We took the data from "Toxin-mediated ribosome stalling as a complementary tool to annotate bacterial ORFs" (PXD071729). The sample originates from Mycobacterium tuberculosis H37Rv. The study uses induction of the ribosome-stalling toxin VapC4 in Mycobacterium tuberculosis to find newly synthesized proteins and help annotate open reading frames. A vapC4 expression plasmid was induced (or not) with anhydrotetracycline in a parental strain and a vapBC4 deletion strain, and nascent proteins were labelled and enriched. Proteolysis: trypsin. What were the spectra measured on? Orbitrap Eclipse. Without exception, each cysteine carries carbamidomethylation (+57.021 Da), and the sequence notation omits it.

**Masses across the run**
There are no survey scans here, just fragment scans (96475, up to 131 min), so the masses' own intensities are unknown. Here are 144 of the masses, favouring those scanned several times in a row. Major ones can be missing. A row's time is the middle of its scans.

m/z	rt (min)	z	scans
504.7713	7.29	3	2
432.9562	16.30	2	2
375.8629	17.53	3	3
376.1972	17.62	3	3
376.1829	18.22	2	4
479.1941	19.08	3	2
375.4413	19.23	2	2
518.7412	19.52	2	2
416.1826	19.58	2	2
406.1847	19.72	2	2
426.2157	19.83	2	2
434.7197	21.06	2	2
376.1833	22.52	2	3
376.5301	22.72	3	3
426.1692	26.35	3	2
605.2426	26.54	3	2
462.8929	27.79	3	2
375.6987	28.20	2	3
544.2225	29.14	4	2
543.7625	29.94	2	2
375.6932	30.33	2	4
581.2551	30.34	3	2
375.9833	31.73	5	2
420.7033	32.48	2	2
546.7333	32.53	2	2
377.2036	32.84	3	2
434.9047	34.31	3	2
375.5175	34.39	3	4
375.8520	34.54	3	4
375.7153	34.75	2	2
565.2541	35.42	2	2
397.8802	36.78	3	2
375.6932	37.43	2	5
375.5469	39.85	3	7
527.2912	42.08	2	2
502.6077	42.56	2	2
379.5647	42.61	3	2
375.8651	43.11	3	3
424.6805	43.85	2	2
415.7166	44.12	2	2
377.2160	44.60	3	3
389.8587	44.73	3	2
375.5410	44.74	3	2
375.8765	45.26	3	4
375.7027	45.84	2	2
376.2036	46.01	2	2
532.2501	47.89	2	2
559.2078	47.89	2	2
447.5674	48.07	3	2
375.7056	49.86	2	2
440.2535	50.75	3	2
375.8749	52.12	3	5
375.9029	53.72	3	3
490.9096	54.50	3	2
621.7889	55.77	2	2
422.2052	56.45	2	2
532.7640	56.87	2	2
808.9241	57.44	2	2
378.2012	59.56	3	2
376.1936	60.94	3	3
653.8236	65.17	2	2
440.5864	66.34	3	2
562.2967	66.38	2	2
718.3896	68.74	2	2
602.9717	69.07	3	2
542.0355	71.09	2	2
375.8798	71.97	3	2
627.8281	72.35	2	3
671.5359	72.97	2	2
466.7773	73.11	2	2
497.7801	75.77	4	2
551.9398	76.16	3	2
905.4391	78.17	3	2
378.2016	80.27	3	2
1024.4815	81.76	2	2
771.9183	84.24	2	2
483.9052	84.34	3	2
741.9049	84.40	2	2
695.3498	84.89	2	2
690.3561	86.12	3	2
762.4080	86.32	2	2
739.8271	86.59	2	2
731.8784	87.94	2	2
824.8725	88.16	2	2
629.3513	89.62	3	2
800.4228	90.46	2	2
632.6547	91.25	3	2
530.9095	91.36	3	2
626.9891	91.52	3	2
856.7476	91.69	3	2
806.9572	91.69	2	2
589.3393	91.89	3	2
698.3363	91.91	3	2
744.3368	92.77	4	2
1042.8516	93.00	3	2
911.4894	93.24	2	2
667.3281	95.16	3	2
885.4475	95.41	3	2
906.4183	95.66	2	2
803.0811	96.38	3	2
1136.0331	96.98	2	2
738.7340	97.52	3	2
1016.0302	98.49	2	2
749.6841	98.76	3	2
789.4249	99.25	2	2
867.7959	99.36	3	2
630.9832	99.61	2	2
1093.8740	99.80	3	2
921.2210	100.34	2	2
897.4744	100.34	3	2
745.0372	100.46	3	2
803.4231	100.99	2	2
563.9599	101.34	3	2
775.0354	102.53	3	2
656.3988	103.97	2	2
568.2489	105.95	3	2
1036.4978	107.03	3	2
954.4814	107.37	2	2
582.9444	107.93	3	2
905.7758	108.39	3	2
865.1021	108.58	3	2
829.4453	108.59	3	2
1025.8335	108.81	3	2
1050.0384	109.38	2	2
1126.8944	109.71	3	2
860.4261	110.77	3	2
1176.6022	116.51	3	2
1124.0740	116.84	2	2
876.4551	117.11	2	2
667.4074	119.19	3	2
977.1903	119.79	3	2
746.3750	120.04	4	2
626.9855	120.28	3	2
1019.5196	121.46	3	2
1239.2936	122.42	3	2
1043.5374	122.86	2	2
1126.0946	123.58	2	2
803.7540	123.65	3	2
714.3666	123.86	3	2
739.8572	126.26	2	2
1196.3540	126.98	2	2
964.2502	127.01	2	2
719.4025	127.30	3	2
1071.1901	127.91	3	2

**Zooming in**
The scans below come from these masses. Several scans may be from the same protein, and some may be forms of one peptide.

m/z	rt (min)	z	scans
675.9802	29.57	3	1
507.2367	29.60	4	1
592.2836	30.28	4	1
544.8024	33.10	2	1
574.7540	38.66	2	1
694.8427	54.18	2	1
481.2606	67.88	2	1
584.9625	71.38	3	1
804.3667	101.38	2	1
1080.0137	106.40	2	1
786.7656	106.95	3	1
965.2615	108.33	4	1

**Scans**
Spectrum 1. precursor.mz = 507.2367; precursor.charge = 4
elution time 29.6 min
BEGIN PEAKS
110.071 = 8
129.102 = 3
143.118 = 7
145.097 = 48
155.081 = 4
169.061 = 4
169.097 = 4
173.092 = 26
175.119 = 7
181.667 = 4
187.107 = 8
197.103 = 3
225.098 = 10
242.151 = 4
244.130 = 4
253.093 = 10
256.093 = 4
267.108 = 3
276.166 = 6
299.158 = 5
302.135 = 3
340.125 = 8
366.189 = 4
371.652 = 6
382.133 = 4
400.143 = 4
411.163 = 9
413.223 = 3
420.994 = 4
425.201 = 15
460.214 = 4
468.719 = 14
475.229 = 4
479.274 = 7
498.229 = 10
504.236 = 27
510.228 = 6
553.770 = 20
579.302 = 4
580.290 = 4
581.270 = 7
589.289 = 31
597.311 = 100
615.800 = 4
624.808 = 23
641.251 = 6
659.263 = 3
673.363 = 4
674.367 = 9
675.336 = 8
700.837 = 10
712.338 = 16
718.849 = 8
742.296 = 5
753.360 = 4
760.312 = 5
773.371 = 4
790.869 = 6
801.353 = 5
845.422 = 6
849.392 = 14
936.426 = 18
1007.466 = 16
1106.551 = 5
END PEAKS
Matched peaks:
175.119,y(1) +R
276.166,y(2) +T
413.223,y(3) +H
597.311,y(5) +PS
299.158,y(5)++
712.338,y(6) +D
849.392,y(7) +H
425.201,y(7)++
936.426,y(8) +S
468.719,y(8)++
1007.466,y(9) +A
504.236,y(9)++
553.770,y(10)++ +V
589.289,y(11)++ +A
624.808,y(12)++ +A
675.336,y(13)++ +T
718.849,y(14)++ +S
790.869,y(16)++ +GS
173.092,b(2) +TA
302.135,b(3) +E
579.302,y(5)-H2O
580.290,y(5)-NH3
615.800,y(12)-H2O++
753.360,y(15)-H2O++
155.081,b(2)-H2O
659.263,b(8)-H2O
760.312,b(9)-H2O
145.097,a(2)
197.103,SH-CO internal
225.098,SH internal
242.151,AAV internal
244.130,TAA internal
253.093,HD internal
340.125,SHD internal
411.163,ASHD internal
110.071,imm H
Shortlist:
  TAEGSGSSTAAVASHDPSHTR	99%

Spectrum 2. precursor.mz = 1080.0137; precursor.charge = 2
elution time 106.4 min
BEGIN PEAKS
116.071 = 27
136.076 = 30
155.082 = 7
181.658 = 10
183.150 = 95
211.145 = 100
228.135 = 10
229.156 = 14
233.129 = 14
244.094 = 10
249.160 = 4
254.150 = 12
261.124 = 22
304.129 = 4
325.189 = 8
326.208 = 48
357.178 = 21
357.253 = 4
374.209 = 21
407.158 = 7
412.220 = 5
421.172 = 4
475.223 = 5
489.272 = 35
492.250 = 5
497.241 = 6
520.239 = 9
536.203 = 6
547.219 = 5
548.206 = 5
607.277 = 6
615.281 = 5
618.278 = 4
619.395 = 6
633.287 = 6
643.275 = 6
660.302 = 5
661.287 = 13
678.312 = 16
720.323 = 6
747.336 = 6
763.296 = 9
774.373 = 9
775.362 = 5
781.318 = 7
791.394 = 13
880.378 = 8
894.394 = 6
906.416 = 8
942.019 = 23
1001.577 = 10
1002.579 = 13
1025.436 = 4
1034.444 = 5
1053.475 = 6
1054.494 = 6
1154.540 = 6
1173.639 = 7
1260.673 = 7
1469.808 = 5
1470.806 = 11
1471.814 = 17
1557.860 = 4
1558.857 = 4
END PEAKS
Matched peaks:
116.071,y(1) +P
229.156,y(2) +L
326.208,y(3) +P
489.272,y(4) +Y
228.135,b(2) +LN
357.178,b(3) +E
520.239,b(4) +Y
607.277,b(5) +S
678.312,b(6) +A
791.394,b(7) +I
906.416,b(8) +D
1154.540,b(10) +FT
211.145,y(2)-H2O
660.302,b(6)-H2O
661.287,b(6)-NH3
774.373,b(7)-NH3
492.250,a(4)
407.158,NEY internal
421.172,DFTG internal
136.076,imm Y
Shortlist:
  LNEYSAIDFTGDSSAVYPLP	99%
Probable second peptide in the scan: LYPGVASPLSGNPGIDFVVVR (2+), giving b(3) 374.209, y(5) 619.395, y(9) 1001.577, y(14) 1469.808

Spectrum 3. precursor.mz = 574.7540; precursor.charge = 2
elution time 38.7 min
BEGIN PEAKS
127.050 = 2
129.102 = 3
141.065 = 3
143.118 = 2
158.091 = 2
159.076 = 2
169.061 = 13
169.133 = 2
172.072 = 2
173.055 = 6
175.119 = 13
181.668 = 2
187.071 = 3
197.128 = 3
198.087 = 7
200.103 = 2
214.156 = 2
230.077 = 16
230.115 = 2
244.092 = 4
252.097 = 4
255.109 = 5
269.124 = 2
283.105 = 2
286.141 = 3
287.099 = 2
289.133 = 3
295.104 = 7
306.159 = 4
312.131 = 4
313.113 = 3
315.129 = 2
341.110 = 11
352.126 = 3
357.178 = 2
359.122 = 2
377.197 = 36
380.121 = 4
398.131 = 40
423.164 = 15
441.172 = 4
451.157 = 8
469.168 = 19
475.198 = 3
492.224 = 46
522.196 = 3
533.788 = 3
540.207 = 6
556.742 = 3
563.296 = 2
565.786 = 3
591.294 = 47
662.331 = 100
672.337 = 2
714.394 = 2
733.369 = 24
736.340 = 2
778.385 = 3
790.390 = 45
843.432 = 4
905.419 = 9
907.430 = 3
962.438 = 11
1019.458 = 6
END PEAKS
Matched peaks:
175.119,y(1) +R
306.159,y(2) +M
377.197,y(3) +A
492.224,y(4) +D
591.294,y(5) +V
662.331,y(6) +A
733.369,y(7) +A
790.390,y(8) +G
905.419,y(9) +D
962.438,y(10) +G
1019.458,y(11) +G
187.071,b(2) +EG
244.092,b(3) +G
359.122,b(4) +D
158.091,y(1)-NH3
289.133,y(2)-NH3
475.198,y(4)-NH3
169.061,b(2)-H2O
341.110,b(4)-H2O
398.131,b(5)-H2O
469.168,b(6)-H2O
540.207,b(7)-H2O
159.076,a(2)
173.055,GD internal
200.103,GAA internal
230.077,GGD internal
286.141,AVD internal
287.099,GGDG internal
315.129,DGAA internal
357.178,AAVD internal
Shortlist:
  EGGDGAAVDAMR	99%

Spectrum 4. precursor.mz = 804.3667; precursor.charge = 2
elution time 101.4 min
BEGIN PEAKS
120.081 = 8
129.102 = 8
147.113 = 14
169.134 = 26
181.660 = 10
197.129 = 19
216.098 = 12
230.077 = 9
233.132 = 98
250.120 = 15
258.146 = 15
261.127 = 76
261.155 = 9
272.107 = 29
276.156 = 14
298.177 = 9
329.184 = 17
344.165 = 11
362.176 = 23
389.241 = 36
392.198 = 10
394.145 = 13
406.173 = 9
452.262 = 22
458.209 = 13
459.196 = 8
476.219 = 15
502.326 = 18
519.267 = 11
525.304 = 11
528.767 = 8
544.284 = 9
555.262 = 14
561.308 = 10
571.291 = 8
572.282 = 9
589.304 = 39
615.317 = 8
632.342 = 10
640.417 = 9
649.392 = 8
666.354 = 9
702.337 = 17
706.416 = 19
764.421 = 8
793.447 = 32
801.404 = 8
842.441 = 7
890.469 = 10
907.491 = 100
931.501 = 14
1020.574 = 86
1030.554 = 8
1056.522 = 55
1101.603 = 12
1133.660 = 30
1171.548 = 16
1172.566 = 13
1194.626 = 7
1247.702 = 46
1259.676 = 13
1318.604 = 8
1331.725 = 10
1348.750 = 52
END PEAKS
Matched peaks:
147.113,y(1) +K
261.155,y(2) +N
392.198,y(3) +M
555.262,y(4) +Y
702.337,y(5) +F
801.404,y(6) +V
1056.522,y(9) +PSA
528.767,y(9)++
1171.548,y(10) +D
1318.604,y(11) +F
129.102,y(1)-H2O
272.107,b(3)-H2O
120.081,imm F
Shortlist:
  GTMFDPSAVFYMNK	99%
Probable second peptide in the scan: M(ox)LTNLINSGFILEK (2+), giving b(2) 261.127, y(2) 276.156, b(3) 362.176, y(3) 389.241, b(4) 476.219, y(4) 502.326, b(5) 589.304, y(5) 649.392, y(6) 706.416, y(7) 793.447, y(8) 907.491, y(9) 1020.574, y(10) 1133.660, y(11) 1247.702, y(12) 1348.750

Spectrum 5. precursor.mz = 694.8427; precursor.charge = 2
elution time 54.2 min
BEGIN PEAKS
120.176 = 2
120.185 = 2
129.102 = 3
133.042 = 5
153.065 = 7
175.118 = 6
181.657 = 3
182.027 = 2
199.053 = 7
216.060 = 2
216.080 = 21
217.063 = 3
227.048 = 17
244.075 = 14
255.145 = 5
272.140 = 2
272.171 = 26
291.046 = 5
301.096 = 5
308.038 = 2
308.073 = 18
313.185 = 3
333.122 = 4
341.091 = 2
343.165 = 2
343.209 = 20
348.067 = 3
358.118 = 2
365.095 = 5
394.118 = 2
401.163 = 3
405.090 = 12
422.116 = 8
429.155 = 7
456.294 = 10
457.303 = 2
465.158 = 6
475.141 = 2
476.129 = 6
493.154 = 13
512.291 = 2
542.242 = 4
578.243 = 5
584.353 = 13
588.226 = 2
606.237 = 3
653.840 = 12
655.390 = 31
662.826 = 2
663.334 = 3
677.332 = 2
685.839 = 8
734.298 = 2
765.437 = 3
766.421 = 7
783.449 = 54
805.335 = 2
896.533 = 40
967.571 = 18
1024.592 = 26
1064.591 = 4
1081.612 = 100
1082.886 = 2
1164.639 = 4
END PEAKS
Matched peaks:
175.118,y(1) +R
272.171,y(2) +P
343.209,y(3) +A
456.294,y(4) +L
584.353,y(5) +Q
655.390,y(6) +A
783.449,y(7) +Q
896.533,y(8) +I
967.571,y(9) +A
1024.592,y(10) +G
1081.612,y(11) +G
308.073,b(2) +CM(ox)
365.095,b(3) +G
422.116,b(4) +G
493.154,b(5) +A
606.237,b(6) +I
734.298,b(7) +Q
805.335,b(8) +A
255.145,y(2)-NH3
766.421,y(7)-NH3
1064.591,y(11)-NH3
244.075,b(2)-CH4SO
301.096,b(3)-CH4SO
358.118,b(4)-CH4SO
429.155,b(5)-CH4SO
475.141,b(5)-H2O
542.242,b(6)-CH4SO
588.226,b(6)-H2O
133.042,a(1)
465.158,a(5)
578.243,a(6)
685.839,p-H2O++
313.185,AIQ internal
333.122,M(ox)GGA internal
Shortlist:
  CM(ox)GGAIQAQLAPR	99%

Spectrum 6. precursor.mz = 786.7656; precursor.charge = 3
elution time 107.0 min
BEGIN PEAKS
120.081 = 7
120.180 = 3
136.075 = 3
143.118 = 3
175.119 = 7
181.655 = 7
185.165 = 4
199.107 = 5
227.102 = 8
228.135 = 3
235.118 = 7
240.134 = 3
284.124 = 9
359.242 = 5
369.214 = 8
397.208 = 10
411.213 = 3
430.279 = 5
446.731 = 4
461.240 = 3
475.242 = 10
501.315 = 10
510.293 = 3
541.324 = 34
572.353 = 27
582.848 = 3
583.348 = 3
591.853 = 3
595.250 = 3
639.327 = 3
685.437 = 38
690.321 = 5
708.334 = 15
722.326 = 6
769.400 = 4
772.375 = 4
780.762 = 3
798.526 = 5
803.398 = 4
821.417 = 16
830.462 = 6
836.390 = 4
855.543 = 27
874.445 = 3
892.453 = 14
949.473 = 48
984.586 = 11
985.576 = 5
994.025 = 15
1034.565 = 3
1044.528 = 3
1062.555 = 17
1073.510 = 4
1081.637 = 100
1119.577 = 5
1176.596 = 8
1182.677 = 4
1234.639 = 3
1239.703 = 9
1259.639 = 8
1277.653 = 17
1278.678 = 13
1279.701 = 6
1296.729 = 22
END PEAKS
Matched peaks:
175.119,y(1) +R
359.242,y(3) +AI
430.279,y(4) +A
501.315,y(5) +A
572.353,y(6) +A
685.437,y(7) +I
798.526,y(8) +I
855.543,y(9) +G
984.586,y(10) +E
1081.637,y(11) +P
541.324,y(11)++
1182.677,y(12) +T
591.853,y(12)++
1239.703,y(13) +G
1296.729,y(14) +G
235.118,b(2) +PH
595.250,b(6)
708.334,b(7) +L
821.417,b(8) +L
411.213,b(8)++
892.453,b(9) +A
446.731,b(9)++
949.473,b(10) +G
475.242,b(10)++
1062.555,b(11) +I
1119.577,b(12) +G
1176.596,b(13) +G
1277.653,b(14) +T
639.327,b(14)++
582.848,y(12)-H2O++
1279.701,y(14)-NH3
690.321,b(7)-H2O
803.398,b(8)-H2O
874.445,b(9)-H2O
1259.639,b(14)-H2O
1034.565,a(11)
780.762,p-H2O+++
199.107,TP internal
227.102,PE internal
228.135,GIG internal
284.124,PEG internal
397.208,PEGI internal
510.293,PEGII internal
583.348,y(12)-H2O++ M+1
Shortlist:
  PHSGTDLLAGIGGTPEGIIAAAAIR	98%

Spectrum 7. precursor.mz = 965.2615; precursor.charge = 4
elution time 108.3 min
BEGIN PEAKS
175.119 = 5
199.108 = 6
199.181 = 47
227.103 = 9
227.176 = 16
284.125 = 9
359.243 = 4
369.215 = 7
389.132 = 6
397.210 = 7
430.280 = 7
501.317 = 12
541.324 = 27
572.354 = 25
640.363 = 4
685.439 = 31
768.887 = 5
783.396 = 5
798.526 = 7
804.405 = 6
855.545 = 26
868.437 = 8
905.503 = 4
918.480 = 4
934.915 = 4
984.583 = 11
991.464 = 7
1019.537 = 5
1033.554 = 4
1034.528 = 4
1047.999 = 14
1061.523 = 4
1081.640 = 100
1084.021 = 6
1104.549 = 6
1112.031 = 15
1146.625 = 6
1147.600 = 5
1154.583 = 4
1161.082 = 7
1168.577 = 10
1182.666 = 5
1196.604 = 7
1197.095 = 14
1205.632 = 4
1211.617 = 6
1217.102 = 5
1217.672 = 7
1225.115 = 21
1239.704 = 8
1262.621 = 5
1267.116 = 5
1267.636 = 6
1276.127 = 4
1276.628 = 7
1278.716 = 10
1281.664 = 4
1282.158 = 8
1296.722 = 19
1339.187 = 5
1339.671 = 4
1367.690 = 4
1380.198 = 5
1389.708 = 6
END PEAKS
Compared with scan 6, this peptide measures about 1499.74 Da heavier. Shared peaks include that scan's y(8), y(9), y(10), y(11), y(11)++, y(12), y(13) and y(14). Shifted by that mass, divided by the ion's charge: scan 6's b(8)++ to 1161.082 (b(23)++ here), b(9)++ to 1196.604 (b(24)++ here), b(10)++ to 1225.115 (b(25)++ here).
Matched peaks:
175.119,y(1) +R
359.243,y(3) +AI
430.280,y(4) +A
501.317,y(5) +A
572.354,y(6) +A
685.439,y(7) +I
798.526,y(8) +I
855.545,y(9) +G
984.583,y(10) +E
1081.640,y(11) +P
541.324,y(11)++
1182.666,y(12) +T
1239.704,y(13) +G
1296.722,y(14) +G
227.176,b(2) +LI
1047.999,b(21)++
1104.549,b(22)++ +L
1161.082,b(23)++ +L
1196.604,b(24)++ +A
1225.115,b(25)++ +G
1281.664,b(26)++ +I
1278.716,y(14)-H2O
640.363,y(14)-NH3++
1380.198,b(29)-H2O++
199.181,a(2)
199.108,TP internal
227.103,PE internal
284.125,PEG internal
389.132,TDGD internal
397.210,PEGI internal
1282.158,b(26)++ M+1
Shortlist:
  LITDGDVAGAISACRPHSGTDLLAGIGGTPEGIIAAAAIR	90%

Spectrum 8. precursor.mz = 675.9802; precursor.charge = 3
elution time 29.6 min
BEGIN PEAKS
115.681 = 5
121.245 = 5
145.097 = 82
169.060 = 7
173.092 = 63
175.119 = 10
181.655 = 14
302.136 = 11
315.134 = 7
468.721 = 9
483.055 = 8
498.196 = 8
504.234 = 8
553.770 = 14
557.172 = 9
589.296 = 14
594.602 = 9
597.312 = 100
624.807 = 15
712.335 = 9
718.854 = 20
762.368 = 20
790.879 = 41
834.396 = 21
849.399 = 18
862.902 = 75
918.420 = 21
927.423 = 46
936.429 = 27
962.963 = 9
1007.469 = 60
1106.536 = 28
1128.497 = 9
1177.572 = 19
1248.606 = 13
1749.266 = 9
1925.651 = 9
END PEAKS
Same neutral mass as scan 1, in a different charge state and at about the same time. Recurring here: that scan's y(8)++, y(9), y(9)++, y(10)++, y(11)++, y(12)++, y(14)++ and y(16)++.
Matched peaks:
175.119,y(1) +R
597.312,y(5)
712.335,y(6) +D
849.399,y(7) +H
936.429,y(8) +S
468.721,y(8)++
1007.469,y(9) +A
504.234,y(9)++
1106.536,y(10) +V
553.770,y(10)++
1177.572,y(11) +A
589.296,y(11)++
1248.606,y(12) +A
624.807,y(12)++
718.854,y(14)++ +ST
762.368,y(15)++ +S
790.879,y(16)++ +G
834.396,y(17)++ +S
862.902,y(18)++ +G
927.423,y(19)++ +E
173.092,b(2) +TA
302.136,b(3) +E
918.420,y(8)-H2O
145.097,a(2)
Shortlist:
  TAEGSGSSTAAVASHDPSHTR	99%

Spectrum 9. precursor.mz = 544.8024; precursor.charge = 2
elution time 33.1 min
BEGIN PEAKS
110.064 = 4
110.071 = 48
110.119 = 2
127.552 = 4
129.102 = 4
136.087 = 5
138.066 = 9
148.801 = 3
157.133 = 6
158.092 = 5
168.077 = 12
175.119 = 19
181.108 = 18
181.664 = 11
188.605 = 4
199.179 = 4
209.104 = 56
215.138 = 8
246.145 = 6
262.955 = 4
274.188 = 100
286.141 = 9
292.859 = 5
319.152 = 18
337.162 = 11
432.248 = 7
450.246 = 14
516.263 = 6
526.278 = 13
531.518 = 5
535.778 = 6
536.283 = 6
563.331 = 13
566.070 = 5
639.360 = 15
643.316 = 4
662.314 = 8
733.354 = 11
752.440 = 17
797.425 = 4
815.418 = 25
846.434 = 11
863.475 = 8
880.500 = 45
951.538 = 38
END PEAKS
Matched peaks:
175.119,y(1) +R
274.188,y(2) +V
526.278,y(4) +HD
639.360,y(5) +I
752.440,y(6) +L
880.500,y(7) +Q
951.538,y(8) +A
209.104,b(2) +HA
337.162,b(3) +Q
450.246,b(4) +L
563.331,b(5) +I
815.418,b(7) +HD
158.092,y(1)-NH3
863.475,y(7)-NH3
319.152,b(3)-H2O
181.108,a(2)
110.071,imm H
Shortlist:
  HAQLIHDVR	99%

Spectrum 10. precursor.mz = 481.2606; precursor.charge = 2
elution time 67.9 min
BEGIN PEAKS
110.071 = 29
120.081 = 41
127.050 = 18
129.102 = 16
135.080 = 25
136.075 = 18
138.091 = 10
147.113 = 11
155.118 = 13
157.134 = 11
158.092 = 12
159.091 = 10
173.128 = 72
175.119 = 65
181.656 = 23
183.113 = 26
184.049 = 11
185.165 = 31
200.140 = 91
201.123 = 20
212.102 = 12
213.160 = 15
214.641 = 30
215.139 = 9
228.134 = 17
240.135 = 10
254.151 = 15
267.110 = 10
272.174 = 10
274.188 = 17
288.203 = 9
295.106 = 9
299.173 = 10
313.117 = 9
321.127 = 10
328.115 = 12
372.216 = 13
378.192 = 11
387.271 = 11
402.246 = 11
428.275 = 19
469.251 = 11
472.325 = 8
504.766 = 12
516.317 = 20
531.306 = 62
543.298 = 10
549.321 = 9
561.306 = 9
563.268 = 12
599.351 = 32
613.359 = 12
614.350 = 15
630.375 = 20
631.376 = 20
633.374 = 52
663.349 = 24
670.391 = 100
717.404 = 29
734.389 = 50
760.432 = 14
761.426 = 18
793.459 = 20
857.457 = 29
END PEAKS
Matched peaks:
175.119,y(1) +R
274.188,y(2) +V
387.271,y(3) +L
516.317,y(4) +E
663.349,y(5) +M(ox)
734.389,y(6) +A
228.134,b(2) +NL
299.173,b(3) +A
158.092,y(1)-NH3
599.351,y(5)-CH4SO
670.391,y(6)-CH4SO
200.140,a(2)
Shortlist:
  NLAM(ox)ELVR	99%

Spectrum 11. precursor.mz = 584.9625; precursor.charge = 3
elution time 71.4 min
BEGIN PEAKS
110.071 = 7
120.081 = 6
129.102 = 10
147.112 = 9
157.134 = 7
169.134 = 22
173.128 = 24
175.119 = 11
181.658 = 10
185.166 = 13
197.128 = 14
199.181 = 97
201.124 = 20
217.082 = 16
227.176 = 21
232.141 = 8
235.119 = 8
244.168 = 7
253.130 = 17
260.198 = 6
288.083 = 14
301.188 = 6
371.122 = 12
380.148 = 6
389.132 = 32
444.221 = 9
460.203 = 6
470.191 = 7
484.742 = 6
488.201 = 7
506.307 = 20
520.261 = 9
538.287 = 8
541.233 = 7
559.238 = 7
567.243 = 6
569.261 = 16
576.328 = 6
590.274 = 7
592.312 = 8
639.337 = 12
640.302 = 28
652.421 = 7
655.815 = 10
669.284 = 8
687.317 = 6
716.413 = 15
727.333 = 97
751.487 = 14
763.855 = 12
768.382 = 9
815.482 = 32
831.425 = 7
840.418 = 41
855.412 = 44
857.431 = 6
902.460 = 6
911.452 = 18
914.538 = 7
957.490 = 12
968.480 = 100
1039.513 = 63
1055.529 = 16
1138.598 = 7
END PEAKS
Matched peaks:
253.130,y(2) +PH
569.261,y(4) +CR
640.302,y(5) +A
727.333,y(6) +S
840.418,y(7) +I
911.452,y(8) +A
968.480,y(9) +G
484.742,y(9)++
1039.513,y(10) +A
520.261,y(10)++
655.815,y(13)++ +GDV
763.855,y(15)++ +TD
227.176,b(2) +LI
235.119,y(2)-H2O
199.181,a(2)
173.128,IS-CO internal
201.124,IS internal
217.082,TD internal
288.083,DGD internal
389.132,TDGD internal
110.071,imm H
Shortlist:
  LITDGDVAGAISACRPH	99%

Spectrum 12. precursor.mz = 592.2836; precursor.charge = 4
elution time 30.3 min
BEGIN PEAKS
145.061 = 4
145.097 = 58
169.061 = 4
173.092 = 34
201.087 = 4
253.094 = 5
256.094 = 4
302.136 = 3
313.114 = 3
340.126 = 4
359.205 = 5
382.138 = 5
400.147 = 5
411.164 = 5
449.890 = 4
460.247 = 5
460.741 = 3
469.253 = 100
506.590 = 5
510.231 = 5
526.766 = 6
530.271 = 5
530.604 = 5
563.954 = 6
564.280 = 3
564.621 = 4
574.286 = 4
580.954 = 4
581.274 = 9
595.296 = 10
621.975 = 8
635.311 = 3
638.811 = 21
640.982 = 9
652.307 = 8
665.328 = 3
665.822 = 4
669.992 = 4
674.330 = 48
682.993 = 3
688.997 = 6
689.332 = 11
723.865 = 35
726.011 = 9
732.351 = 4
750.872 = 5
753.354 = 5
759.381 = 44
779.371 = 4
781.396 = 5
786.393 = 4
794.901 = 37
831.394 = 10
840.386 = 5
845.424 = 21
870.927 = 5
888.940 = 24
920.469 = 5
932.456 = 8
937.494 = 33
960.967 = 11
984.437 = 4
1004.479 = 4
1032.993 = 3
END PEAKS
Against scan 8, the neutral mass is about 340.19 Da heavier. Shared peaks include that scan's b(2) and b(3). Moved by the same mass, divided by the ion's charge: that scan's y(5) to 937.494 (y(8) here), y(8)++ to 638.811 (y(11)++ here), y(9)++ to 674.330 (y(12)++ here), y(10)++ to 723.865 (y(13)++ here), y(11)++ to 759.381 (y(14)++ here).
Matched peaks:
359.205,y(3) +PSR
937.494,y(8)
469.253,y(8)++
526.766,y(9)++ +D
595.296,y(10)++ +H
638.811,y(11)++ +S
674.330,y(12)++ +A
449.890,y(12)+++
723.865,y(13)++ +V
759.381,y(14)++ +A
506.590,y(14)+++
794.901,y(15)++ +A
530.271,y(15)+++
845.424,y(16)++ +T
563.954,y(16)+++
888.940,y(17)++ +S
932.456,y(18)++ +S
621.975,y(18)+++
960.967,y(19)++ +G
640.982,y(19)+++
669.992,y(20)+++ +S
1032.993,y(21)++ +G
688.997,y(21)+++
173.092,b(2) +TA
302.136,b(3) +E
920.469,y(8)-NH3
460.247,y(8)-H2O++
460.741,y(8)-NH3++
665.328,y(12)-H2O++
665.822,y(12)-NH3++
750.872,y(14)-NH3++
786.393,y(15)-NH3++
145.097,a(2)
145.061,GS internal
201.087,AE internal
253.094,HD internal
340.126,SHD internal
411.164,ASHD internal
530.604,y(15)+++ M+1
689.332,y(21)+++ M+1
Shortlist:
  TAEGSGSSTAAVASHDPSHTRPSR	99%

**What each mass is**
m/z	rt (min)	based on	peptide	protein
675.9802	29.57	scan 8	TAEGSGSSTAAVASHDPSHTR	glpX
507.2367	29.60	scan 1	TAEGSGSSTAAVASHDPSHTR	glpX
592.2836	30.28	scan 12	TAEGSGSSTAAVASHDPSHTRPSR	glpX
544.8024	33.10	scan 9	HAQLIHDVR	glpX
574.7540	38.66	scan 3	EGGDGAAVDAMR	glpX
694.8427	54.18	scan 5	CM(ox)GGAIQAQLAPR	glpX
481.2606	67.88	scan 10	NLAM(ox)ELVR	glpX
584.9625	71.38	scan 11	LITDGDVAGAISACRPH	glpX
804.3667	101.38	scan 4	GTMFDPSAVFYMNK	glpX
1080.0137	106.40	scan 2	LNEYSAIDFTGDSSAVYPLP	glpX
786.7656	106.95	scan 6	PHSGTDLLAGIGGTPEGIIAAAAIR	glpX
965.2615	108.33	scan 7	LITDGDVAGAISACRPHSGTDLLAGIGGTPEGIIAAAAIR	glpX

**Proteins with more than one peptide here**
- Scans 1, 2, 3, 4, 5, 6, 7, 8, 9, 10, 11 and 12: 11 peptides of Fructose-1,6-bisphosphatase class 2 (glpX, P9WN21). These scans cover residues 2-25, 32-39, 58-69, 138-151, 196-204, 212-264 and 343-362 of its 362 residues.